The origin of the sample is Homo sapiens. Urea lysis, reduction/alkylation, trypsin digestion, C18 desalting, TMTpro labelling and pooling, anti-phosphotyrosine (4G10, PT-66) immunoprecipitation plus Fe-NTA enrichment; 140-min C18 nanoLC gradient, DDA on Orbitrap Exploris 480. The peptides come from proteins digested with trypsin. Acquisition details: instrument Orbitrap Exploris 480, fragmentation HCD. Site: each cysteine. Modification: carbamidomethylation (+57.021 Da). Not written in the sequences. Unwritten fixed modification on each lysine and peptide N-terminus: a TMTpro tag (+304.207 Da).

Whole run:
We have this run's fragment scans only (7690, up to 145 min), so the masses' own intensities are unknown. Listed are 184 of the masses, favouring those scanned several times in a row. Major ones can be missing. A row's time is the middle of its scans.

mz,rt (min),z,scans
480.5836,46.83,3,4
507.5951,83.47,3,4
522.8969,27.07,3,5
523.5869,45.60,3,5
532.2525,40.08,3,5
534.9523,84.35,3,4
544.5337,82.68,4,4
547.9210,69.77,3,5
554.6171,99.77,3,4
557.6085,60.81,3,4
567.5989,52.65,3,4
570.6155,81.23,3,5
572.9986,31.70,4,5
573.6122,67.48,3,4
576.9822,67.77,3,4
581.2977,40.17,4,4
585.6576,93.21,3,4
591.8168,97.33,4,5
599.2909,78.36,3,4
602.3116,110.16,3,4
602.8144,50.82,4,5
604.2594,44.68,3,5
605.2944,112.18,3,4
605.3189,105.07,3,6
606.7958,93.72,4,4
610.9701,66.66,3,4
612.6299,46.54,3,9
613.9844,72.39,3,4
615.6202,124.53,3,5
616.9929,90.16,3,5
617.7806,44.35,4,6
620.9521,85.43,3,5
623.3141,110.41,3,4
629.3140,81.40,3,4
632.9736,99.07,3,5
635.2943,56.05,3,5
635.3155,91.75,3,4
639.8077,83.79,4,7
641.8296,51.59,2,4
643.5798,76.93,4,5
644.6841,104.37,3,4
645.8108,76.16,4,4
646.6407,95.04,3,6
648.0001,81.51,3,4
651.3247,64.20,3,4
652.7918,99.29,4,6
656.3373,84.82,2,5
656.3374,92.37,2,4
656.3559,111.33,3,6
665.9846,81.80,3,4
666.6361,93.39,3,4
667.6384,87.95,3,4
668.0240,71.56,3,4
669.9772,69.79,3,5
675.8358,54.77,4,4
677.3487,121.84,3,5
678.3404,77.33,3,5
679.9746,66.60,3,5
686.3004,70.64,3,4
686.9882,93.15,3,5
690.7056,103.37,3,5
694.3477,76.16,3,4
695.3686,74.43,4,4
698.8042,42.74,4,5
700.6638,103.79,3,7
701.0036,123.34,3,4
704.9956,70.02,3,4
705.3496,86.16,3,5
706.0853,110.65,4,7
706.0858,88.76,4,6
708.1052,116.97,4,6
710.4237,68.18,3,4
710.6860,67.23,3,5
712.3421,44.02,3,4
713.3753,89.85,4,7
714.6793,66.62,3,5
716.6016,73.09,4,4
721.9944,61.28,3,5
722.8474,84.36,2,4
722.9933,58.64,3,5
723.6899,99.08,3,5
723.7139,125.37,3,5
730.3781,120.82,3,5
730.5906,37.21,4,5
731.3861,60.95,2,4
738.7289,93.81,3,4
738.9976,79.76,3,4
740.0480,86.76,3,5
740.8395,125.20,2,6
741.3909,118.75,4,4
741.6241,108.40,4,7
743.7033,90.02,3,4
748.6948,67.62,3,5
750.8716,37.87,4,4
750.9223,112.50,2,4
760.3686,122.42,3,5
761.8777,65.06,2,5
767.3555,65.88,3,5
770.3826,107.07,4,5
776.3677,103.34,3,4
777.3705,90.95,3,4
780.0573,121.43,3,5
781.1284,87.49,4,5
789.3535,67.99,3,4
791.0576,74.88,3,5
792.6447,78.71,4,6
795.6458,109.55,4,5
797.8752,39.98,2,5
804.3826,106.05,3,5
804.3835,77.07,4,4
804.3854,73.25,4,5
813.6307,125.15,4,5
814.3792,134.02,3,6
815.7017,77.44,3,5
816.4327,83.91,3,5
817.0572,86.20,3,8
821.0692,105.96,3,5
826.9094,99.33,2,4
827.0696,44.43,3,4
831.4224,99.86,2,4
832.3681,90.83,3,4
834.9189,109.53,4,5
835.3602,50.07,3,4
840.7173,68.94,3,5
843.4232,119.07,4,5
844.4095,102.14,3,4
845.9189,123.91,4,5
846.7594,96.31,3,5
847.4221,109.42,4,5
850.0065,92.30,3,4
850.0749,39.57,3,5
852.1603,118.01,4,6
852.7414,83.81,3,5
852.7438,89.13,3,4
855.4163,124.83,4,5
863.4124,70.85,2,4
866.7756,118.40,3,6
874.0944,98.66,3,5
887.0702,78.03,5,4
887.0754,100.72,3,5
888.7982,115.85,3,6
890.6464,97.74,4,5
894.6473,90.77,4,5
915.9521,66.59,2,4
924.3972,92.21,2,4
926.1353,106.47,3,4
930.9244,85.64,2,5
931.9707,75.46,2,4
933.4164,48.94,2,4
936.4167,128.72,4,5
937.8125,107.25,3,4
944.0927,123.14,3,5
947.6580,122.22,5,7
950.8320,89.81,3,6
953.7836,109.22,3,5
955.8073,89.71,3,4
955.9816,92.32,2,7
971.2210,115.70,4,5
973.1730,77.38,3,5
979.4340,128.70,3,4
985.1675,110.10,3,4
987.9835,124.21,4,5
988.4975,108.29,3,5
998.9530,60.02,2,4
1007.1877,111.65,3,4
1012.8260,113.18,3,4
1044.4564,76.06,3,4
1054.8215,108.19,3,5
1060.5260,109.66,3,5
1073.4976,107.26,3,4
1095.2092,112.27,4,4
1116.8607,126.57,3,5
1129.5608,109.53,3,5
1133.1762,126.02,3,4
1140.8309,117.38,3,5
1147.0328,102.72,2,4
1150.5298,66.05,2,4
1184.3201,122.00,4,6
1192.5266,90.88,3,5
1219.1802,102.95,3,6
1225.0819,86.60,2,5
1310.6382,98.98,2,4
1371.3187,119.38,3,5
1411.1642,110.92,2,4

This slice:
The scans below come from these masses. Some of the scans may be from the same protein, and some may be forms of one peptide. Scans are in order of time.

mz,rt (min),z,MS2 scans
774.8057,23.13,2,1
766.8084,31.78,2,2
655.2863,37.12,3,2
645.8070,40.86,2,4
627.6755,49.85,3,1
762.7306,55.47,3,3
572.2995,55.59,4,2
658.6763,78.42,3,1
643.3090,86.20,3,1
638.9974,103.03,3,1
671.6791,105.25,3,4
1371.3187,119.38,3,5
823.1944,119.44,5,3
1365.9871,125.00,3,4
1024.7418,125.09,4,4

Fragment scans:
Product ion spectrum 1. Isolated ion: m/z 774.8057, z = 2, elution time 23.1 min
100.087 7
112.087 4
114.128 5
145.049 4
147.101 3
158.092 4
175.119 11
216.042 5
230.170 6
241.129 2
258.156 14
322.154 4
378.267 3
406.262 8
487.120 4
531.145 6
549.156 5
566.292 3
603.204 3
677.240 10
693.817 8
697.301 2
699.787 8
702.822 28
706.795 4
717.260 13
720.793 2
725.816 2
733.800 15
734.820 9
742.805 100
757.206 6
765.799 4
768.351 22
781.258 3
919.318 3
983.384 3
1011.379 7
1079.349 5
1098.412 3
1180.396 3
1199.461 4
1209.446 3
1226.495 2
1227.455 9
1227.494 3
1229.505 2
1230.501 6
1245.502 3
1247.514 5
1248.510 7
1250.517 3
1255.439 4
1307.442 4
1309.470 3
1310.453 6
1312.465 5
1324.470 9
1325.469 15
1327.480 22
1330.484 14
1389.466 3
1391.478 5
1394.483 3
Best match: TCSDY[+79.9663]SEM[+15.9949]R
Certainty: almost certain, 99%
Annotated peaks:
m/z 112.087: imm(R-NH3)
m/z 158.092: y1-NH3
m/z 175.119: y1
m/z 216.042: imm(Y(ph))
m/z 258.156: y2-CH4SO
m/z 322.154: y2
m/z 378.267: a1
m/z 406.262: b1
m/z 566.292: b2
m/z 717.260: y5-CH4SO
m/z 725.816: prec-H3PO4++
m/z 742.805: prec-CH4SO++
m/z 765.799: prec-H2O++
m/z 768.351: b4
m/z 781.258: y5
m/z 919.318: y7-CH4SO
m/z 983.384: a5
m/z 1011.379: b5
m/z 1079.349: y8-CH4SO
m/z 1098.412: b6
m/z 1199.461: a7
m/z 1209.446: b7-H2O
m/z 1227.455: b7

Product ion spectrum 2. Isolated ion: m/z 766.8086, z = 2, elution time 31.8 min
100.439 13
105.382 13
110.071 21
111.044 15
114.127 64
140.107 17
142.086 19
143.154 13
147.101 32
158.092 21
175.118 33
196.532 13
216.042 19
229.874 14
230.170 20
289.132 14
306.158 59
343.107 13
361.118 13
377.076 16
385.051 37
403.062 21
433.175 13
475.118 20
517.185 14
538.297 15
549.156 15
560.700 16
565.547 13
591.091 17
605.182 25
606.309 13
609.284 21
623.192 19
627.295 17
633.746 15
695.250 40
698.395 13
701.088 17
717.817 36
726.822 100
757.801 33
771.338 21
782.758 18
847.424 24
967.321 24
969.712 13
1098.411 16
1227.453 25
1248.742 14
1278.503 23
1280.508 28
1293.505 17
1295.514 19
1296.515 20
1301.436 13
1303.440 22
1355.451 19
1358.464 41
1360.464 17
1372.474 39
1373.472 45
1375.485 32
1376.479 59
Compared with scan 1, the neutral mass is about 15.99 Da lighter. Shared peaks include that scan's b6, b7 and y1. Shifted by that mass: that scan's y2 to 306.158.
Best match: TCSDY[+79.9663]SEMR
Certainty: highly likely, 95%
Annotated peaks:
m/z 158.092: y1-NH3
m/z 175.118: y1
m/z 216.042: imm(Y(ph))
m/z 289.132: y2-NH3
m/z 306.158: y2
m/z 538.297: a2
m/z 717.817: prec-H3PO4++
m/z 757.801: prec-H2O++
m/z 967.321: y7
m/z 1098.411: b6
m/z 1227.453: b7

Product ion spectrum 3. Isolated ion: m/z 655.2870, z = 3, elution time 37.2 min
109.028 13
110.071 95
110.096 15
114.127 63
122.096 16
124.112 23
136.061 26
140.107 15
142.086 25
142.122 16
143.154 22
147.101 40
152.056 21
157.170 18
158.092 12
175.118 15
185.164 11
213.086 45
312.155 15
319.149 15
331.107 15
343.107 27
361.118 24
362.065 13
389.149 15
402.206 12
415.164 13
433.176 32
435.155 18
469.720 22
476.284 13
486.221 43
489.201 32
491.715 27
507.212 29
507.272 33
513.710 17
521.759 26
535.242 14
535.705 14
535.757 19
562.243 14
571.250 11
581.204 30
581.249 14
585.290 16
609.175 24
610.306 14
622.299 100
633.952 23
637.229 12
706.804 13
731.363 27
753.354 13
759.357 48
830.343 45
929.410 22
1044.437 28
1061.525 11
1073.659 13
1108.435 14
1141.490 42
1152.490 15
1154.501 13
Best match: SDDHPDVVY[+79.9663]ETM[+15.9949]R
Certainty: almost certain, 99%
Annotated peaks:
m/z 110.071: imm(H)
m/z 158.092: y1-NH3
m/z 175.118: y1
m/z 312.155: int(PDV)
m/z 486.221: b6++
m/z 507.272: b2
m/z 535.757: b7++
m/z 585.290: b8++
m/z 622.299: b3
m/z 633.952: prec-CH4SO+++
m/z 706.804: b9++
m/z 731.363: a4
m/z 759.357: b4
m/z 830.343: y6-CH4SO
m/z 929.410: y7-CH4SO
m/z 1044.437: y8-CH4SO
m/z 1108.435: y8
m/z 1141.490: y9-CH4SO

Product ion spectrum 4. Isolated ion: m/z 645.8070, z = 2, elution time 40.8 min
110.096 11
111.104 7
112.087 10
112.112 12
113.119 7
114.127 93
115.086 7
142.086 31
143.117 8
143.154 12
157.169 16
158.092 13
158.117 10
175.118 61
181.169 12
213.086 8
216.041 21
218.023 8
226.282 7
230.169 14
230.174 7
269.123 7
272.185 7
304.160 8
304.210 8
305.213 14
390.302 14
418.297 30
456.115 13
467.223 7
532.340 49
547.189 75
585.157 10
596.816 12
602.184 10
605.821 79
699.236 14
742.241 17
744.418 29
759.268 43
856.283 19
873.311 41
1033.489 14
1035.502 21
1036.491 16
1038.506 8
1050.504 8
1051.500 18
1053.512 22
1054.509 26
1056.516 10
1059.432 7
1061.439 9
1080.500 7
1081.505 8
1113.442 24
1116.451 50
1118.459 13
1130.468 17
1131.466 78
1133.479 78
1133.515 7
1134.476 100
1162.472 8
Best match: LNPDY[+79.9663]ER
Certainty: almost certain, 99%
Annotated peaks:
m/z 112.087: imm(R-NH3)
m/z 158.092: y1-NH3
m/z 175.118: y1
m/z 216.041: imm(Y(ph))
m/z 304.160: y2
m/z 305.213: whole tag
m/z 390.302: a1
m/z 418.297: b1
m/z 456.115: int(PDY[+79.9663])
m/z 532.340: b2
m/z 547.189: y3
m/z 585.157: int(PDY[+79.9663]E)
m/z 596.816: prec-H3PO4++
m/z 742.241: y5-NH3
m/z 744.418: b4
m/z 759.268: y5
m/z 856.283: y6-NH3
m/z 873.311: y6

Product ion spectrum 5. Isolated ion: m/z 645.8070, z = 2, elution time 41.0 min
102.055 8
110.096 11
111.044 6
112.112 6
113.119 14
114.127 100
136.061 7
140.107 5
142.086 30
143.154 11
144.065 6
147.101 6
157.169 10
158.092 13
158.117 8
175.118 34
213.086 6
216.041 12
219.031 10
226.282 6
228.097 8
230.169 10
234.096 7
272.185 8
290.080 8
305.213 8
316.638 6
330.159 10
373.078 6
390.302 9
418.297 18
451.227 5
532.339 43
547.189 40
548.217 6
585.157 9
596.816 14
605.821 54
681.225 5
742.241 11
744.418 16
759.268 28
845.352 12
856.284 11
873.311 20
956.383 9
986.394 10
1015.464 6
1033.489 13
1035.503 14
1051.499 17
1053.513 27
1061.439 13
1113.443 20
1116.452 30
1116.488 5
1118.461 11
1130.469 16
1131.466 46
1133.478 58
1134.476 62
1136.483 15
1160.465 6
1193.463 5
Same precursor as scan 4 and at about the same time. Recurring here: that scan's b1, b2, b4, y1, y3, y5 and y6.
Best match: LNPDY[+79.9663]ER
Certainty: almost certain, 99%
Annotated peaks:
m/z 102.055: imm(E)
m/z 158.092: y1-NH3
m/z 175.118: y1
m/z 216.041: imm(Y(ph))
m/z 305.213: whole tag
m/z 390.302: a1
m/z 418.297: b1
m/z 532.339: b2
m/z 547.189: y3
m/z 585.157: int(PDY[+79.9663]E)
m/z 596.816: prec-H3PO4++
m/z 742.241: y5-NH3
m/z 744.418: b4
m/z 759.268: y5
m/z 856.284: y6-NH3
m/z 873.311: y6
m/z 1116.488: b6

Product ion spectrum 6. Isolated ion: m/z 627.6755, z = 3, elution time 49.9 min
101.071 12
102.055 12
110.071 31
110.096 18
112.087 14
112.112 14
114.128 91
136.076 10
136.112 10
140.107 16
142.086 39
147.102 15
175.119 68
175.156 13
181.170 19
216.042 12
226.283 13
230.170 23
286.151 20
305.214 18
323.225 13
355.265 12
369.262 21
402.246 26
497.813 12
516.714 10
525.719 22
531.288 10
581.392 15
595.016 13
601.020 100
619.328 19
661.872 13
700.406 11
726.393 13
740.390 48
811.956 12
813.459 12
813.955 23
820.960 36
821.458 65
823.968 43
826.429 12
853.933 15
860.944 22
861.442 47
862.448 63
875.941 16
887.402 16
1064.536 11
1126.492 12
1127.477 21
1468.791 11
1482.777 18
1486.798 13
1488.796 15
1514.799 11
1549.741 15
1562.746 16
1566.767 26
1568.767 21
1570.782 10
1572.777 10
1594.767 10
Best match: KQEY[+79.9663]LEVQR
Certainty: almost certain, 99%
Annotated peaks:
m/z 101.071: imm(Q)
m/z 102.055: imm(E)
m/z 112.087: imm(R-NH3)
m/z 136.076: imm(Y)
m/z 175.119: y1
m/z 216.042: imm(Y(ph))
m/z 286.151: y2-NH3
m/z 305.214: whole tag
m/z 369.262: b1++
m/z 402.246: y3
m/z 497.813: b3++
m/z 531.288: y4
m/z 595.016: prec-H3PO4+++
m/z 619.328: b4++
m/z 740.390: b6++
m/z 887.402: y6
m/z 1126.492: y8-H2O
m/z 1127.477: y8-NH3

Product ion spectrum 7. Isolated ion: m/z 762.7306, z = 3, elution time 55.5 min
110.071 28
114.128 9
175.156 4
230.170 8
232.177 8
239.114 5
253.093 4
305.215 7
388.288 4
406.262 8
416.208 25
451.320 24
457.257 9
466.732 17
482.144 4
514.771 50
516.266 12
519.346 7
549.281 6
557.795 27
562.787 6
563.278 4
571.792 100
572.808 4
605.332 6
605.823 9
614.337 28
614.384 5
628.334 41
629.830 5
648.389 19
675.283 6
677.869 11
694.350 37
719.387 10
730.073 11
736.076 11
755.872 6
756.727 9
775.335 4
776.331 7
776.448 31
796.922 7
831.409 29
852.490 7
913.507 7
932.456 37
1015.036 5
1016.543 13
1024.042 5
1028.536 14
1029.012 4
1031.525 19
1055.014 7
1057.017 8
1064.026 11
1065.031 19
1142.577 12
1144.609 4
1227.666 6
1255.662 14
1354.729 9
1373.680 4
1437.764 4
Best match: TLEQHDNIVTHY[+79.9663]K
Certainty: almost certain, 99%
Annotated peaks:
m/z 110.071: imm(H)
m/z 239.114: int(TH)
m/z 253.093: int(HD)
m/z 305.215: whole tag
m/z 406.262: b1
m/z 416.208: y3++
m/z 451.320: y1
m/z 457.257: b5++
m/z 466.732: y4++
m/z 482.144: int(THY[+79.9663])
m/z 514.771: b6++
m/z 516.266: y5++
m/z 519.346: b2
m/z 562.787: b7-H2O++
m/z 563.278: b7-NH3++
m/z 571.792: b7++
m/z 572.808: y6++
m/z 628.334: b8++
m/z 629.830: y7++
m/z 648.389: b3
m/z 677.869: b9++
m/z 694.350: y2
m/z 719.387: b10-H2O++
m/z 730.073: prec-H3PO4+++
m/z 755.872: y9++
m/z 756.727: prec-H2O+++
m/z 776.448: b4
m/z 796.922: b11++
m/z 831.409: y3
m/z 913.507: b5
m/z 932.456: y4
m/z 1028.536: b6
m/z 1031.525: y5
m/z 1142.577: b7
m/z 1144.609: y6
m/z 1227.666: a8
m/z 1255.662: b8
m/z 1354.729: b9
m/z 1373.680: y8
m/z 1437.764: b10-H2O

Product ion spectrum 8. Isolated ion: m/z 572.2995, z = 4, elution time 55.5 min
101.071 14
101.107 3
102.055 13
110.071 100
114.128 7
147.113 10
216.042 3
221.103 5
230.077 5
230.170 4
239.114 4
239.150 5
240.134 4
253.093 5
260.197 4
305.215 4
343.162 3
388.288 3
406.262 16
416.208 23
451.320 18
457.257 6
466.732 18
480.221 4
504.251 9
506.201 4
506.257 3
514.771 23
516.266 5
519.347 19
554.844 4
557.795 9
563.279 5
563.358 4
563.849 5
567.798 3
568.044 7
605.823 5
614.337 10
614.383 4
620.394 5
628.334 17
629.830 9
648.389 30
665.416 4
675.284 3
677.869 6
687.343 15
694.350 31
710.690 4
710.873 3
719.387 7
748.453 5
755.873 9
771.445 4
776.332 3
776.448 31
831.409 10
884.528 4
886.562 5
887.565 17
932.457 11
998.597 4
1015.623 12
The same neutral mass as scan 7, in a different charge state and at about the same time. Recurring here: scan 7's y2, y3, y3++, y4, y4++, y5++, y7++ and y9++.
Best match: TLEQHDNIVTHY[+79.9663]K
Certainty: almost certain, 99%
Annotated peaks:
m/z 101.071: imm(Q)
m/z 102.055: imm(E)
m/z 110.071: imm(H)
m/z 216.042: imm(Y(ph))
m/z 221.103: int(TH-H2O)
m/z 230.077: int(DN)
m/z 239.114: int(TH)
m/z 253.093: int(HD)
m/z 305.215: whole tag
m/z 343.162: int(DNI)
m/z 406.262: b1
m/z 416.208: y3++
m/z 451.320: y1
m/z 457.257: b5++
m/z 466.732: y4++
m/z 480.221: int(HDNI)
m/z 504.251: y9+++
m/z 506.257: b6-NH3++
m/z 514.771: b6++
m/z 516.266: y5++
m/z 519.347: b2
m/z 563.279: b7-NH3++
m/z 567.798: prec-H2O++++
m/z 568.044: prec-NH3++++
m/z 620.394: a3
m/z 628.334: b8++
m/z 629.830: y7++
m/z 648.389: b3
m/z 677.869: b9++
m/z 687.343: y8++
m/z 694.350: y2
m/z 719.387: b10-H2O++
m/z 748.453: a4
m/z 755.873: y9++
m/z 776.448: b4
m/z 831.409: y3
m/z 932.457: y4

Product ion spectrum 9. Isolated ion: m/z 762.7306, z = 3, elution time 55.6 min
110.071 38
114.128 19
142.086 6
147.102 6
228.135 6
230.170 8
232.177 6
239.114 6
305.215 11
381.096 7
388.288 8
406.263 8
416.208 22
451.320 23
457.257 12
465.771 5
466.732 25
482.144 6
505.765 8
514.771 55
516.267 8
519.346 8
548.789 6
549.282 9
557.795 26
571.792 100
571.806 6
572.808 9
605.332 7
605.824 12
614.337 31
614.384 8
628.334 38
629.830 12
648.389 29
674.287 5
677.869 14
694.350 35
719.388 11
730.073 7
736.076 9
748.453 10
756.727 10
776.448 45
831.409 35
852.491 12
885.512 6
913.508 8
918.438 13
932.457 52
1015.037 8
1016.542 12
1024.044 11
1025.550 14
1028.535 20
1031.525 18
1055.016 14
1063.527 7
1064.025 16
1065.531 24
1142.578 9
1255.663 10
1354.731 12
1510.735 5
The same precursor as scan 7 and at about the same time. Recurring here: that scan's y3, y3++, y4, y4++, y5, y5++, y6++ and y7++.
Best match: TLEQHDNIVTHY[+79.9663]K
Certainty: almost certain, 99%
Annotated peaks:
m/z 110.071: imm(H)
m/z 228.135: int(NI)
m/z 239.114: int(TH)
m/z 305.215: whole tag
m/z 381.096: int(HY[+79.9663])
m/z 406.263: b1
m/z 416.208: y3++
m/z 451.320: y1
m/z 457.257: b5++
m/z 466.732: y4++
m/z 482.144: int(THY[+79.9663])
m/z 505.765: b6-H2O++
m/z 514.771: b6++
m/z 516.267: y5++
m/z 519.346: b2
m/z 571.792: b7++
m/z 572.808: y6++
m/z 628.334: b8++
m/z 629.830: y7++
m/z 648.389: b3
m/z 677.869: b9++
m/z 694.350: y2
m/z 719.388: b10-H2O++
m/z 730.073: prec-H3PO4+++
m/z 748.453: a4
m/z 756.727: prec-H2O+++
m/z 776.448: b4
m/z 831.409: y3
m/z 885.512: a5
m/z 913.508: b5
m/z 918.438: b12++
m/z 932.457: y4
m/z 1028.535: b6
m/z 1031.525: y5
m/z 1142.578: b7
m/z 1255.663: b8
m/z 1354.731: b9
m/z 1510.735: y9

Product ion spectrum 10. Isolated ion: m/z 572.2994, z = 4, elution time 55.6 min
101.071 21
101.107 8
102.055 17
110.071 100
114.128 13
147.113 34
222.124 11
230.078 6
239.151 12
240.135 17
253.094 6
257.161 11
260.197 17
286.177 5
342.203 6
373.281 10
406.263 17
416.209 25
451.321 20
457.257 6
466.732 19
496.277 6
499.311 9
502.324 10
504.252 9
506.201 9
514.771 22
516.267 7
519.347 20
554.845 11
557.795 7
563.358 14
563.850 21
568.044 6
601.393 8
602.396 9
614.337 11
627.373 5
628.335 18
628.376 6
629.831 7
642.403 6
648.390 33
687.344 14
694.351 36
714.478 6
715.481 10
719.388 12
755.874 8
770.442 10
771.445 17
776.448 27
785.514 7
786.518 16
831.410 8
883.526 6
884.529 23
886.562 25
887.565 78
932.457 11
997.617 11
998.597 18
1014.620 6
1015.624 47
The same precursor as scan 8 and at about the same time. Shared peaks include scan 8's y3++, y4, y4++, y5++, y7++, y8++, y9++ and y9+++.
Best match: TLEQHDNIVTHY[+79.9663]K
Certainty: almost certain, 99%
Annotated peaks:
m/z 101.071: imm(Q)
m/z 102.055: imm(E)
m/z 110.071: imm(H)
m/z 230.078: int(DN)
m/z 253.094: int(HD)
m/z 406.263: b1
m/z 416.209: y3++
m/z 451.321: y1
m/z 457.257: b5++
m/z 466.732: y4++
m/z 504.252: y9+++
m/z 514.771: b6++
m/z 516.267: y5++
m/z 519.347: b2
m/z 568.044: prec-NH3++++
m/z 628.335: b8++
m/z 629.831: y7++
m/z 648.390: b3
m/z 687.344: y8++
m/z 694.351: y2
m/z 719.388: b10-H2O++
m/z 755.874: y9++
m/z 776.448: b4
m/z 831.410: y3
m/z 932.457: y4

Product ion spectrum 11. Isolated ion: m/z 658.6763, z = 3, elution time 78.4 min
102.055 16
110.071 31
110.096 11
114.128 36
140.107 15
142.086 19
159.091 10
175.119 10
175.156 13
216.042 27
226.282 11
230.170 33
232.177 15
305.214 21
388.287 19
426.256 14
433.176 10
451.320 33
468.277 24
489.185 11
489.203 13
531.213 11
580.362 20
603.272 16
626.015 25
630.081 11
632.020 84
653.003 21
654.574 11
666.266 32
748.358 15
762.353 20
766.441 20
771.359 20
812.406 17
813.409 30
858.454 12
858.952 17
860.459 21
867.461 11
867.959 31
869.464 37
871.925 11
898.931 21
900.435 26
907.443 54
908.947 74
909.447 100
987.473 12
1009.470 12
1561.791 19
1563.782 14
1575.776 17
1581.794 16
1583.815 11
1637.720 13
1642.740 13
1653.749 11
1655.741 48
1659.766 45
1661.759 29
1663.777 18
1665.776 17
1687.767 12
Best match: YLNRNY[+79.9663]WEK
Certainty: highly likely, 90%
Annotated peaks:
m/z 102.055: imm(E)
m/z 159.091: imm(W)
m/z 216.042: imm(Y(ph))
m/z 305.214: whole tag
m/z 426.256: b4++
m/z 451.320: y1
m/z 468.277: b1
m/z 580.362: y2
m/z 626.015: prec-H3PO4+++
m/z 653.003: prec-NH3+++
m/z 762.353: b8++
m/z 766.441: y3
m/z 1009.470: y4

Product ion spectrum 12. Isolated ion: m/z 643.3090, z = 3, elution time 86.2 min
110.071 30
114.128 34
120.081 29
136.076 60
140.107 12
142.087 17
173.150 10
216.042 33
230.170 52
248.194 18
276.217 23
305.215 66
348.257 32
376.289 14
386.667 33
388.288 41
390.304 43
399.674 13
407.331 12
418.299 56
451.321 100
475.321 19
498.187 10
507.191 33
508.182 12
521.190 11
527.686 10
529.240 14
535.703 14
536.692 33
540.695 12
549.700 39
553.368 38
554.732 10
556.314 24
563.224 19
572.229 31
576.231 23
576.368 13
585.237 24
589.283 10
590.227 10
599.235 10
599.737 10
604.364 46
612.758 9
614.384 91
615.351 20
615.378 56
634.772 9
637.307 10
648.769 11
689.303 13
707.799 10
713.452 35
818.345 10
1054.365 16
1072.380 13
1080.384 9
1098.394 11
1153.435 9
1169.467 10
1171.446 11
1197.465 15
Best match: LGEGS[+79.9663]Y[+79.9663]GSVYK
Certainty: highly likely, 85%
Runners-up: LGEGSY[+79.9663]GS[+79.9663]VYK [less likely, 10%]
Localization is not certain.
Annotated peaks for the first candidate:
m/z 136.076: imm(Y)
m/z 216.042: imm(Y(ph))
m/z 305.215: whole tag
m/z 390.304: a1
m/z 418.299: b1
m/z 451.321: y1
m/z 475.321: b2
m/z 576.368: a3
m/z 604.364: b3
m/z 614.384: y2
m/z 637.307: prec-H2O+++
m/z 713.452: y3
m/z 1197.465: b8-H2O

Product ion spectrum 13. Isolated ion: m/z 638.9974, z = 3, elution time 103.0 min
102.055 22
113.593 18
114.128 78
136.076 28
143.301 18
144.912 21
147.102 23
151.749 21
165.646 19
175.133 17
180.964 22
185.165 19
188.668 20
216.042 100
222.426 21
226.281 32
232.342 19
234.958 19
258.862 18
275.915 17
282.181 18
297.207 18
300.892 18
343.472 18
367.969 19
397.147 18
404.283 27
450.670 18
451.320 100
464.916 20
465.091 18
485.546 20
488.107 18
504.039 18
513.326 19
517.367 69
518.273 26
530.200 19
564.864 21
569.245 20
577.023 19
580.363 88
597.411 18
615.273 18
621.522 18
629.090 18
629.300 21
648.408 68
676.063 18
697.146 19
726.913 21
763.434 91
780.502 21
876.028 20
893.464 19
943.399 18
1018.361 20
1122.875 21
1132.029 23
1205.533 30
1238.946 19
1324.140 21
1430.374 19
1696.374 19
Best match: VIMDY[+79.9663]ESLEK
Certainty: more likely than not, 80%
Runners-up: VIMDYES[+79.9663]LEK [less likely, 20%]
Localization is not certain.
Annotated peaks for the first candidate:
m/z 102.055: imm(E)
m/z 136.076: imm(Y)
m/z 216.042: imm(Y(ph))
m/z 404.283: b1
m/z 451.320: y1
m/z 488.107: int(DY[+79.9663]E)
m/z 517.367: b2
m/z 580.363: y2
m/z 648.408: b3
m/z 763.434: b4

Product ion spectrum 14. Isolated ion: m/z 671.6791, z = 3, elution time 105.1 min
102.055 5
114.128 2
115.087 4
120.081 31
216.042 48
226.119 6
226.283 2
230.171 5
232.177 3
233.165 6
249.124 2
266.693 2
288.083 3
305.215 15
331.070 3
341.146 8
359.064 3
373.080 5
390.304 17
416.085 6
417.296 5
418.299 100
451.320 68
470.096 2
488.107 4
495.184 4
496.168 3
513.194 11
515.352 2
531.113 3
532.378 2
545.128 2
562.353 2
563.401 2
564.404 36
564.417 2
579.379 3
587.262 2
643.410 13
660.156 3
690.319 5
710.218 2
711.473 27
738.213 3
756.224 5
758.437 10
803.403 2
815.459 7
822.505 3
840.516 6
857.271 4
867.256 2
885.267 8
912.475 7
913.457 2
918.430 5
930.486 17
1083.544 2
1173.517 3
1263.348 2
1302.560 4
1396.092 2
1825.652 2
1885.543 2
Best match: IPQDGDY[+79.9663]EFLK
Certainty: almost certain, 99%
Annotated peaks:
m/z 102.055: imm(E)
m/z 120.081: imm(F)
m/z 216.042: imm(Y(ph))
m/z 226.119: int(PQ)
m/z 288.083: int(DGD)
m/z 305.215: whole tag
m/z 331.070: int(DY[+79.9663]-CO)
m/z 341.146: int(PQD)
m/z 359.064: int(DY[+79.9663])
m/z 373.080: int(Y[+79.9663]E)
m/z 390.304: a1
m/z 416.085: int(GDY[+79.9663])
m/z 418.299: b1
m/z 451.320: y1
m/z 470.096: int(DY[+79.9663]E-H2O)
m/z 488.107: int(DY[+79.9663]E)
m/z 513.194: int(PQDGD)
m/z 515.352: b2
m/z 531.113: int(DGDY[+79.9663])
m/z 545.128: int(GDY[+79.9663]E)
m/z 564.404: y2
m/z 643.410: b3
m/z 711.473: y3
m/z 756.224: int(PQDGDY[+79.9663])
m/z 758.437: b4
m/z 815.459: b5
m/z 822.505: y4-H2O
m/z 840.516: y4
m/z 912.475: b6-H2O
m/z 913.457: b6-NH3
m/z 930.486: b6
m/z 1083.544: y5
m/z 1173.517: b7
m/z 1302.560: b8

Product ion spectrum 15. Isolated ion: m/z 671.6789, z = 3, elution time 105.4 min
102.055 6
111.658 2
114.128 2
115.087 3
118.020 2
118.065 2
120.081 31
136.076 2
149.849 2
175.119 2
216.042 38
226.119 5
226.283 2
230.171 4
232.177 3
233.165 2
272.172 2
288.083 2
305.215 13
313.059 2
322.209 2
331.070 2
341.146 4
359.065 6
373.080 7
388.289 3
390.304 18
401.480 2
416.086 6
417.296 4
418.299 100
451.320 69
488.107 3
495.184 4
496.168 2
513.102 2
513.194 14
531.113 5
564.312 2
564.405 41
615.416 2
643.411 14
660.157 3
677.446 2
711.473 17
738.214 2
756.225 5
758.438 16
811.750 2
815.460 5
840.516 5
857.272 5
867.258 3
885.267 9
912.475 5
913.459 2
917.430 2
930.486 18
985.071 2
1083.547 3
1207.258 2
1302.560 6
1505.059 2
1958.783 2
The same precursor as scan 14 and at about the same time. The peaks in common include that scan's b5, b6, b8, y1, y2, y3, y4 and y5.
Best match: IPQDGDY[+79.9663]EFLK
Certainty: almost certain, 99%
Annotated peaks:
m/z 102.055: imm(E)
m/z 120.081: imm(F)
m/z 136.076: imm(Y)
m/z 216.042: imm(Y(ph))
m/z 226.119: int(PQ)
m/z 288.083: int(DGD)
m/z 305.215: whole tag
m/z 331.070: int(DY[+79.9663]-CO)
m/z 341.146: int(PQD)
m/z 359.065: int(DY[+79.9663])
m/z 373.080: int(Y[+79.9663]E)
m/z 390.304: a1
m/z 416.086: int(GDY[+79.9663])
m/z 418.299: b1
m/z 451.320: y1
m/z 488.107: int(DY[+79.9663]E)
m/z 513.194: int(PQDGD)
m/z 531.113: int(DGDY[+79.9663])
m/z 564.405: y2
m/z 615.416: a3
m/z 643.411: b3
m/z 711.473: y3
m/z 756.225: int(PQDGDY[+79.9663])
m/z 758.438: b4
m/z 815.460: b5
m/z 840.516: y4
m/z 912.475: b6-H2O
m/z 913.459: b6-NH3
m/z 930.486: b6
m/z 1083.547: y5
m/z 1302.560: b8

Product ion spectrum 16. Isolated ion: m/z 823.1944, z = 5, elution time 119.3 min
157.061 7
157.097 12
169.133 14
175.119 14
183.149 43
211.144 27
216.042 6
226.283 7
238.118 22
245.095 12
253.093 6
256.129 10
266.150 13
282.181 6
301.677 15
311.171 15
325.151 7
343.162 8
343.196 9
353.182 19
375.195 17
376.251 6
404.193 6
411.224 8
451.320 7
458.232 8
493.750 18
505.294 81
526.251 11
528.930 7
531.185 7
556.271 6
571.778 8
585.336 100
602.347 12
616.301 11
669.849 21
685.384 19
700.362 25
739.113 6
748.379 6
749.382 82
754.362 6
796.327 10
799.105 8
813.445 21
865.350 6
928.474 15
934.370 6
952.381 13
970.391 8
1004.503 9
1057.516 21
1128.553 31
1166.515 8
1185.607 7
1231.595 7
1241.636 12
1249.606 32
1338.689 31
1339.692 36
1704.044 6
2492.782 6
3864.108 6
Best match: AEPM[+15.9949]PSASSAPPASSLY[+79.9663]SSPVNSSAPLAEDIDPELAR
Certainty: about even, 40%
Runners-up: AEPM[+15.9949]PSASSAPPASSLYSS[+79.9663]PVNSSAPLAEDIDPELAR [less likely, 15%]; AEPM[+15.9949]PS[+79.9663]ASSAPPASSLYSSPVNSSAPLAEDIDPELAR [less likely, 10%]; anything else [less likely, 35%]
Localization is not certain.
Annotated peaks for the first candidate:
m/z 175.119: y1
m/z 183.149: int(PL-CO)
m/z 211.144: int(PL)
m/z 216.042: imm(Y(ph))
m/z 238.118: int(PSA-H2O)
m/z 245.095: int(PM[+15.9949])
m/z 256.129: int(PSA)
m/z 266.150: int(APP)
m/z 282.181: int(APL)
m/z 311.171: int(PVN)
m/z 343.162: int(PSAS)
m/z 353.182: int(SAPP)
m/z 376.251: b1
m/z 411.224: int(PLAE)
m/z 505.294: b2
m/z 526.251: int(PLAED)
m/z 531.185: int(SSLY[+79.9663])
m/z 556.271: y10-NH3++
m/z 585.336: y5
m/z 602.347: b3
m/z 669.849: y12++
m/z 685.384: b4-CH4SO
m/z 700.362: y6
m/z 749.382: b4
m/z 813.445: y7
m/z 928.474: y8
m/z 1004.503: b7
m/z 1057.516: y9
m/z 1128.553: y10
m/z 1185.607: b10-CH4SO
m/z 1231.595: b10-H2O
m/z 1241.636: y11
m/z 1249.606: b10
m/z 1338.689: y12
m/z 1339.692: y12 M+1

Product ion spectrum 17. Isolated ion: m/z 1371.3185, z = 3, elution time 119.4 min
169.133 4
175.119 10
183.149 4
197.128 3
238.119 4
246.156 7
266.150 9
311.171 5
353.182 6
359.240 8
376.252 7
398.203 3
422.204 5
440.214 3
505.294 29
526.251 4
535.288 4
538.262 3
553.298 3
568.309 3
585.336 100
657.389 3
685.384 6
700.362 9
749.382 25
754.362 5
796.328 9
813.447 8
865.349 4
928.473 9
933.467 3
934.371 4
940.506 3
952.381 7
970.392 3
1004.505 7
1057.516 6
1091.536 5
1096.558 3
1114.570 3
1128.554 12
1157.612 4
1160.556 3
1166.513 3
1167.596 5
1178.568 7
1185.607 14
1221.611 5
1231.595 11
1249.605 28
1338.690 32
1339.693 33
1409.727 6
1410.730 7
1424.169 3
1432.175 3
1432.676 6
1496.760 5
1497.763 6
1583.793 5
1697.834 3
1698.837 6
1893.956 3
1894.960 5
Best match: AEPM[+15.9949]PSASSAPPASSLY[+79.9663]SSPVNSSAPLAEDIDPELAR
Certainty: about even, 50%
Runners-up: AEPM[+15.9949]PSASSAPPASSLYSS[+79.9663]PVNSSAPLAEDIDPELAR [less likely, 25%]; AEPM[+15.9949]PSASSAPPASS[+79.9663]LYSSPVNSSAPLAEDIDPELAR [less likely, 5%]; AEPM[+15.9949]PSASSAPPAS[+79.9663]SLYSSPVNSSAPLAEDIDPELAR [less likely, 5%]
Localization is not certain.
Annotated peaks for the first candidate:
m/z 169.133: int(PV-CO)
m/z 175.119: y1
m/z 197.128: int(PV)
m/z 246.156: y2
m/z 266.150: int(APP)
m/z 311.171: int(PVN)
m/z 353.182: int(SAPP)
m/z 359.240: y3
m/z 376.252: b1
m/z 398.203: int(SPVN)
m/z 440.214: int(PPASS)
m/z 505.294: b2
m/z 526.251: int(PLAED)
m/z 553.298: int(PPASSL)
m/z 568.309: y5-NH3
m/z 585.336: y5
m/z 685.384: b4-CH4SO
m/z 700.362: y6
m/z 749.382: b4
m/z 813.447: y7
m/z 928.473: y8
m/z 933.467: b6
m/z 940.506: b7-CH4SO
m/z 1004.505: b7
m/z 1057.516: y9
m/z 1091.536: b8
m/z 1114.570: b9-CH4SO
m/z 1128.554: y10
m/z 1160.556: b9-H2O
m/z 1178.568: b9
m/z 1185.607: b10-CH4SO
m/z 1221.611: a10
m/z 1231.595: b10-H2O
m/z 1249.605: b10
m/z 1338.690: y12
m/z 1339.693: y12 M+1
m/z 1409.727: y13
m/z 1410.730: y13 M+1
m/z 1432.175: y27++
m/z 1432.676: y27++ M+1
m/z 1496.760: y14
m/z 1497.763: y14 M+1
m/z 1583.793: y15
m/z 1697.834: y16
m/z 1698.837: y16 M+1
m/z 1893.956: y18
m/z 1894.960: y18 M+1

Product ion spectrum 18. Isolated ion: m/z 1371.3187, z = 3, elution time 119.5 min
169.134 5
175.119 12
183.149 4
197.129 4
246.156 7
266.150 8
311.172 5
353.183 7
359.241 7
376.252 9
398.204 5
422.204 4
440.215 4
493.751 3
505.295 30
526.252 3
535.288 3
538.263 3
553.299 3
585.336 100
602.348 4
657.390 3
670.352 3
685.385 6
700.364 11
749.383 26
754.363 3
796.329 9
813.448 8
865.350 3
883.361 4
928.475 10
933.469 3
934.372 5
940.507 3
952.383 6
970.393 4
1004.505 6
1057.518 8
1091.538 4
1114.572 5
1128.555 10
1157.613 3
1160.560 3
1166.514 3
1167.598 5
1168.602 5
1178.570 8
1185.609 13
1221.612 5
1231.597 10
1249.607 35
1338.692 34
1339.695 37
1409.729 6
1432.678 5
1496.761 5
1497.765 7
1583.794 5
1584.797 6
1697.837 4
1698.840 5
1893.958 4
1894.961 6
Best match: AEPM[+15.9949]PSASSAPPASSLY[+79.9663]SSPVNSSAPLAEDIDPELAR
Certainty: about even, 40%
Runners-up: AEPM[+15.9949]PSASSAPPASSLYSS[+79.9663]PVNSSAPLAEDIDPELAR [less likely, 30%]; AEPM[+15.9949]PSASSAPPASS[+79.9663]LYSSPVNSSAPLAEDIDPELAR [less likely, 10%]; AEPM[+15.9949]PSASSAPPASSLYS[+79.9663]SPVNSSAPLAEDIDPELAR [less likely, 10%]
Localization is not certain.
Annotated peaks for the first candidate:
m/z 169.134: int(PV-CO)
m/z 175.119: y1
m/z 197.129: int(PV)
m/z 246.156: y2
m/z 266.150: int(APP)
m/z 311.172: int(PVN)
m/z 353.183: int(SAPP)
m/z 359.241: y3
m/z 376.252: b1
m/z 398.204: int(SPVN)
m/z 440.215: int(PPASS)
m/z 505.295: b2
m/z 526.252: int(PLAED)
m/z 553.299: int(PPASSL)
m/z 585.336: y5
m/z 602.348: b3
m/z 685.385: b4-CH4SO
m/z 700.364: y6
m/z 749.383: b4
m/z 813.448: y7
m/z 928.475: y8
m/z 933.469: b6
m/z 940.507: b7-CH4SO
m/z 1004.505: b7
m/z 1057.518: y9
m/z 1091.538: b8
m/z 1114.572: b9-CH4SO
m/z 1128.555: y10
m/z 1160.560: b9-H2O
m/z 1178.570: b9
m/z 1185.609: b10-CH4SO
m/z 1221.612: a10
m/z 1231.597: b10-H2O
m/z 1249.607: b10
m/z 1338.692: y12
m/z 1339.695: y12 M+1
m/z 1409.729: y13
m/z 1496.761: y14
m/z 1497.765: y14 M+1
m/z 1583.794: y15
m/z 1584.797: y15 M+1
m/z 1697.837: y16
m/z 1698.840: y16 M+1
m/z 1893.958: y18
m/z 1894.961: y18 M+1

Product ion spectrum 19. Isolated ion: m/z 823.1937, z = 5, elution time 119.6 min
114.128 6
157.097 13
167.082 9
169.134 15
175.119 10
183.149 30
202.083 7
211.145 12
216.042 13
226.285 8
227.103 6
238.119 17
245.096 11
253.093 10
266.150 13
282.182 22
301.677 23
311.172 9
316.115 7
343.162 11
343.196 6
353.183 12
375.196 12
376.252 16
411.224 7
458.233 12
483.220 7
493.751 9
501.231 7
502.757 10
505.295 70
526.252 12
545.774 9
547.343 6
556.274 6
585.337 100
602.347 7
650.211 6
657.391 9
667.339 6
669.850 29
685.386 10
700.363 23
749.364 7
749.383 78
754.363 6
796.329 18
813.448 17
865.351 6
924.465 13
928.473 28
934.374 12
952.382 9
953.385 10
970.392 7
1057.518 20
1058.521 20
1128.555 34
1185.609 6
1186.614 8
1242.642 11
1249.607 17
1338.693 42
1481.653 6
Best match: AEPM[+15.9949]PSASSAPPASSLY[+79.9663]SSPVNSSAPLAEDIDPELAR
Certainty: about even, 60%
Runners-up: AEPM[+15.9949]PSASSAPPASSLYSS[+79.9663]PVNSSAPLAEDIDPELAR [less likely, 10%]; anything else [less likely, 30%]
Localization is not certain.
Annotated peaks for the first candidate:
m/z 175.119: y1
m/z 183.149: int(PL-CO)
m/z 202.083: int(NS)
m/z 211.145: int(PL)
m/z 216.042: imm(Y(ph))
m/z 227.103: int(EP)
m/z 245.096: int(PM[+15.9949])
m/z 266.150: int(APP)
m/z 282.182: int(APL)
m/z 311.172: int(PVN)
m/z 316.115: int(AED)
m/z 343.162: int(PSAS)
m/z 353.183: int(SAPP)
m/z 376.252: b1
m/z 411.224: int(PLAE)
m/z 501.231: int(PSASSA)
m/z 505.295: b2
m/z 526.252: int(PLAED)
m/z 556.274: y10-NH3++
m/z 585.337: y5
m/z 602.347: b3
m/z 669.850: y12++
m/z 685.386: b4-CH4SO
m/z 700.363: y6
m/z 749.383: b4
m/z 813.448: y7
m/z 928.473: y8
m/z 1057.518: y9
m/z 1058.521: y9 M+1
m/z 1128.555: y10
m/z 1185.609: b10-CH4SO
m/z 1186.614: b10-CH4SO M+1
m/z 1249.607: b10
m/z 1338.693: y12

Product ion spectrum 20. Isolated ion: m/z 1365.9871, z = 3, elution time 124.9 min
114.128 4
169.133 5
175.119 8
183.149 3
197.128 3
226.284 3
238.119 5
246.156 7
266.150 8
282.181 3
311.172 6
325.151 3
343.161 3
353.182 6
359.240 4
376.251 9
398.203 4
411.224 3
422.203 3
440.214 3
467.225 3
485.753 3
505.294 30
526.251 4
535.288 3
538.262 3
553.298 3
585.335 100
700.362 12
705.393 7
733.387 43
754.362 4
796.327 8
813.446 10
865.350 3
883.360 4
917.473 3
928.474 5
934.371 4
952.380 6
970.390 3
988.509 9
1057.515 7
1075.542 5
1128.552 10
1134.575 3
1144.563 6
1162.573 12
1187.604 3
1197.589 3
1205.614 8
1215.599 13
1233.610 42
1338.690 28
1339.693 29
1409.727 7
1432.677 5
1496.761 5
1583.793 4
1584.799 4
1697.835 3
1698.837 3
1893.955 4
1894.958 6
Best match: AEPMPSASSAPPASSLY[+79.9663]SSPVNSSAPLAEDIDPELAR
Certainty: about even, 45%
Runners-up: AEPMPSASSAPPASSLYSS[+79.9663]PVNSSAPLAEDIDPELAR [less likely, 30%]; AEPMPSASSAPPASS[+79.9663]LYSSPVNSSAPLAEDIDPELAR [less likely, 5%]; AEPMPSASSAPPAS[+79.9663]SLYSSPVNSSAPLAEDIDPELAR [less likely, 5%]
Localization is not certain.
Annotated peaks for the first candidate:
m/z 169.133: int(PV-CO)
m/z 175.119: y1
m/z 197.128: int(PV)
m/z 246.156: y2
m/z 266.150: int(APP)
m/z 282.181: int(APL)
m/z 311.172: int(PVN)
m/z 343.161: int(PSAS)
m/z 353.182: int(SAPP)
m/z 359.240: y3
m/z 376.251: b1
m/z 398.203: int(SPVN)
m/z 411.224: int(PLAE)
m/z 440.214: int(PPASS)
m/z 505.294: b2
m/z 526.251: int(PLAED)
m/z 553.298: int(PPASSL)
m/z 585.335: y5
m/z 700.362: y6
m/z 705.393: a4
m/z 733.387: b4
m/z 813.446: y7
m/z 917.473: b6
m/z 928.474: y8
m/z 988.509: b7
m/z 1057.515: y9
m/z 1075.542: b8
m/z 1128.552: y10
m/z 1134.575: a9
m/z 1144.563: b9-H2O
m/z 1162.573: b9
m/z 1205.614: a10
m/z 1215.599: b10-H2O
m/z 1233.610: b10
m/z 1338.690: y12
m/z 1339.693: y12 M+1
m/z 1409.727: y13
m/z 1496.761: y14
m/z 1583.793: y15
m/z 1584.799: y15 M+1
m/z 1697.835: y16
m/z 1698.837: y16 M+1
m/z 1893.955: y18
m/z 1894.958: y18 M+1

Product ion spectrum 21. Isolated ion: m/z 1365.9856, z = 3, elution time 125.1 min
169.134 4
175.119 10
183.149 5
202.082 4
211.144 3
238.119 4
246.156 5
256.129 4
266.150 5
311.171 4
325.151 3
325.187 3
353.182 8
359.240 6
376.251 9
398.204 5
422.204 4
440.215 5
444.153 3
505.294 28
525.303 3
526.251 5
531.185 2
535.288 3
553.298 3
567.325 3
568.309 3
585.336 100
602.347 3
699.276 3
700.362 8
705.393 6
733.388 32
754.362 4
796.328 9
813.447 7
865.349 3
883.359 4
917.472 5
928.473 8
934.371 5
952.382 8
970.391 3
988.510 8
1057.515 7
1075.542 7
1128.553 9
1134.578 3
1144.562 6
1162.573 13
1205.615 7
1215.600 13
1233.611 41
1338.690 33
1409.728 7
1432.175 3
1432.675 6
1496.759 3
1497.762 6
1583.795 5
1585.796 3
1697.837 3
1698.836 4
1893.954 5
Best match: AEPMPSASSAPPASSLY[+79.9663]SSPVNSSAPLAEDIDPELAR
Certainty: about even, 55%
Runners-up: AEPMPSASSAPPASSLYSS[+79.9663]PVNSSAPLAEDIDPELAR [less likely, 30%]; AEPMPSASSAPPASS[+79.9663]LYSSPVNSSAPLAEDIDPELAR [less likely, 5%]; AEPMPSASSAPPASSLYS[+79.9663]SPVNSSAPLAEDIDPELAR [less likely, 5%]
Localization is not certain.
Annotated peaks for the first candidate:
m/z 175.119: y1
m/z 183.149: int(PL-CO)
m/z 202.082: int(NS)
m/z 211.144: int(PL)
m/z 238.119: int(PSA-H2O)
m/z 246.156: y2
m/z 256.129: int(PSA)
m/z 266.150: int(APP)
m/z 311.171: int(PVN)
m/z 353.182: int(SAPP)
m/z 359.240: y3
m/z 376.251: b1
m/z 398.204: int(SPVN)
m/z 440.215: int(PPASS)
m/z 444.153: int(SLY[+79.9663])
m/z 505.294: b2
m/z 526.251: int(PLAED)
m/z 531.185: int(SSLY[+79.9663])
m/z 553.298: int(PPASSL)
m/z 567.325: y5-H2O
m/z 568.309: y5-NH3
m/z 585.336: y5
m/z 602.347: b3
m/z 699.276: int(PASSLY[+79.9663])
m/z 700.362: y6
m/z 705.393: a4
m/z 733.388: b4
m/z 813.447: y7
m/z 917.472: b6
m/z 928.473: y8
m/z 988.510: b7
m/z 1057.515: y9
m/z 1075.542: b8
m/z 1128.553: y10
m/z 1134.578: a9
m/z 1144.562: b9-H2O
m/z 1162.573: b9
m/z 1205.615: a10
m/z 1215.600: b10-H2O
m/z 1233.611: b10
m/z 1338.690: y12
m/z 1409.728: y13
m/z 1432.175: y27++
m/z 1432.675: y27++ M+1
m/z 1496.759: y14
m/z 1583.795: y15
m/z 1585.796: b14
m/z 1697.837: y16
m/z 1698.836: y16 M+1
m/z 1893.954: y18

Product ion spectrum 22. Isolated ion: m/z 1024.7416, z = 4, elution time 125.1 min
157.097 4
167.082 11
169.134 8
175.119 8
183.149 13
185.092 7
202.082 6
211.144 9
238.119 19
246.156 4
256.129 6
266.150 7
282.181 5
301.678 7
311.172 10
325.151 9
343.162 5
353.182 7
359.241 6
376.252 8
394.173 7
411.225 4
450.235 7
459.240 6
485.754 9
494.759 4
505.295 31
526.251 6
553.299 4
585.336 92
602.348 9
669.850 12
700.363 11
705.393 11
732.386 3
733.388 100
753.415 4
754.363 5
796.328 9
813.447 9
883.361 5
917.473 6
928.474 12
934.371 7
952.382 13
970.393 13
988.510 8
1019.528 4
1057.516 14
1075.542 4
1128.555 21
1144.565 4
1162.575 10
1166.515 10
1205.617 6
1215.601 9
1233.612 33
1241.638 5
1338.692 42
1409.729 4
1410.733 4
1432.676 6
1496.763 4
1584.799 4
Best match: AEPMPSASSAPPASSLY[+79.9663]SSPVNSSAPLAEDIDPELAR
Certainty: about even, 45%
Runners-up: AEPMPSASSAPPASSLYSS[+79.9663]PVNSSAPLAEDIDPELAR [less likely, 25%]; AEPMPSASSAPPAS[+79.9663]SLYSSPVNSSAPLAEDIDPELAR [less likely, 5%]; AEPMPSASSAPPASSLYS[+79.9663]SPVNSSAPLAEDIDPELAR [less likely, 5%]; anything else [less likely, 20%]
Localization is not certain.
Annotated peaks for the first candidate:
m/z 157.097: int(PS-CO)
m/z 167.082: int(PS-H2O)
m/z 175.119: y1
m/z 183.149: int(PL-CO)
m/z 185.092: int(PS)
m/z 202.082: int(NS)
m/z 211.144: int(PL)
m/z 238.119: int(PSA-H2O)
m/z 246.156: y2
m/z 256.129: int(PSA)
m/z 266.150: int(APP)
m/z 282.181: int(APL)
m/z 311.172: int(PVN)
m/z 343.162: int(PSAS)
m/z 353.182: int(SAPP)
m/z 359.241: y3
m/z 376.252: b1
m/z 411.225: int(PLAE)
m/z 505.295: b2
m/z 526.251: int(PLAED)
m/z 553.299: int(PPASSL)
m/z 585.336: y5
m/z 602.348: b3
m/z 669.850: y12++
m/z 700.363: y6
m/z 705.393: a4
m/z 733.388: b4
m/z 813.447: y7
m/z 917.473: b6
m/z 928.474: y8
m/z 988.510: b7
m/z 1057.516: y9
m/z 1075.542: b8
m/z 1128.555: y10
m/z 1144.565: b9-H2O
m/z 1162.575: b9
m/z 1205.617: a10
m/z 1215.601: b10-H2O
m/z 1233.612: b10
m/z 1241.638: y11
m/z 1338.692: y12
m/z 1409.729: y13
m/z 1410.733: y13 M+1
m/z 1496.763: y14

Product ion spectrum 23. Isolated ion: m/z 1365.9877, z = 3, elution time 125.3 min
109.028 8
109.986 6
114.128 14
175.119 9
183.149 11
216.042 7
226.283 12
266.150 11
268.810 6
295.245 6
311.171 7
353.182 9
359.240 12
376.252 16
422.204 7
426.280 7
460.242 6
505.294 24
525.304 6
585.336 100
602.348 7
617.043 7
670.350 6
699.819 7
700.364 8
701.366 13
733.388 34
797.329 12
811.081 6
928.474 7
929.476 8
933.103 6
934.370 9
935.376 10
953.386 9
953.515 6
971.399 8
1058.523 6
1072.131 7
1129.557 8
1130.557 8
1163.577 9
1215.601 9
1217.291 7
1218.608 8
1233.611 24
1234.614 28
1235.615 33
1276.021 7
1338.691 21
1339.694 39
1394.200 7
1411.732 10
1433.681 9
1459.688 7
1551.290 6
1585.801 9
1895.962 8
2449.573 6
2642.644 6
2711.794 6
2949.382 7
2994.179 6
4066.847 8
Best match: AEPMPSASSAPPASSLY[+79.9663]SSPVNSSAPLAEDIDPELAR
Certainty: about even, 50%
Runners-up: AEPMPSASSAPPASSLYSS[+79.9663]PVNSSAPLAEDIDPELAR [less likely, 15%]; AEPMPSASSAPPASSLYSSPVNS[+79.9663]SAPLAEDIDPELAR [less likely, 5%]; AEPMPSASSAPPASSLYSSPVNSS[+79.9663]APLAEDIDPELAR [less likely, 5%]; anything else [less likely, 25%]
Localization is not certain.
Annotated peaks for the first candidate:
m/z 175.119: y1
m/z 216.042: imm(Y(ph))
m/z 266.150: int(APP)
m/z 311.171: int(PVN)
m/z 353.182: int(SAPP)
m/z 359.240: y3
m/z 376.252: b1
m/z 505.294: b2
m/z 585.336: y5
m/z 602.348: b3
m/z 700.364: y6
m/z 733.388: b4
m/z 928.474: y8
m/z 929.476: y8 M+1
m/z 1215.601: b10-H2O
m/z 1233.611: b10
m/z 1234.614: b10 M+1
m/z 1235.615: b10 M+2
m/z 1338.691: y12

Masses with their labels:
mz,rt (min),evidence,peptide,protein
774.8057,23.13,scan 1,TCSDY[+79.9663]SEM[+15.9949]R,DLG5
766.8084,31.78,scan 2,TCSDY[+79.9663]SEMR,DLG5
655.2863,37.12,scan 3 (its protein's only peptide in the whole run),SDDHPDVVY[+79.9663]ETM[+15.9949]R,APPL1 (rests on one peptide)
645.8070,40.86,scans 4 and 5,LNPDY[+79.9663]ER,DLG5
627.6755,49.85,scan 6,KQEY[+79.9663]LEVQR,HGS
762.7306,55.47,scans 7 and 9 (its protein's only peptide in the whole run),TLEQHDNIVTHY[+79.9663]K,USO1 (rests on one peptide)
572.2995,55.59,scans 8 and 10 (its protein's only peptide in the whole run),TLEQHDNIVTHY[+79.9663]K,USO1 (rests on one peptide)
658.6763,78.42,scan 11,YLNRNY[+79.9663]WEK,HGS
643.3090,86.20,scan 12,LGEGS[+79.9663]Y[+79.9663]GSVYK (site uncertain),STK4
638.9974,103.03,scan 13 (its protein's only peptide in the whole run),VIMDY[+79.9663]ESLEK (site uncertain),PNP (rests on one peptide)
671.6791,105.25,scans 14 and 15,IPQDGDY[+79.9663]EFLK,STK4
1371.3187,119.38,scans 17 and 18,AEPM[+15.9949]PSASSAPPASSLY[+79.9663]SSPVNSSAPLAEDIDPELAR (site uncertain),HGS
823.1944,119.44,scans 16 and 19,AEPM[+15.9949]PSASSAPPASSLY[+79.9663]SSPVNSSAPLAEDIDPELAR (uncertain),"HGS, if the peptide is right"
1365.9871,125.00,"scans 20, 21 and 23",AEPMPSASSAPPASSLY[+79.9663]SSPVNSSAPLAEDIDPELAR (site uncertain),HGS
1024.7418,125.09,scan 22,AEPMPSASSAPPASSLY[+79.9663]SSPVNSSAPLAEDIDPELAR (site uncertain),HGS

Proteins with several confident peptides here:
- Scans 1, 2, 4 and 5: 2 peptides of Disks large homolog 5 (DLG5, Q8TDM6). These scans cover residues 184-190 and 1239-1247 of its 1919 residues.
- Scans 6, 11, 17, 18, 20, 21 and 22: 3 peptides of Hepatocyte growth factor-regulated tyrosine kinase substrate (HGS, O14964). These scans cover residues 292-337 and 521-529 of its 777 residues. Scans 16, 19 and 23 may belong here too.
- Scans 12, 14 and 15: 2 peptides of Serine/threonine-protein kinase 4 (STK4, Q13043). These scans cover residues 36-46 and 427-437 of its 487 residues.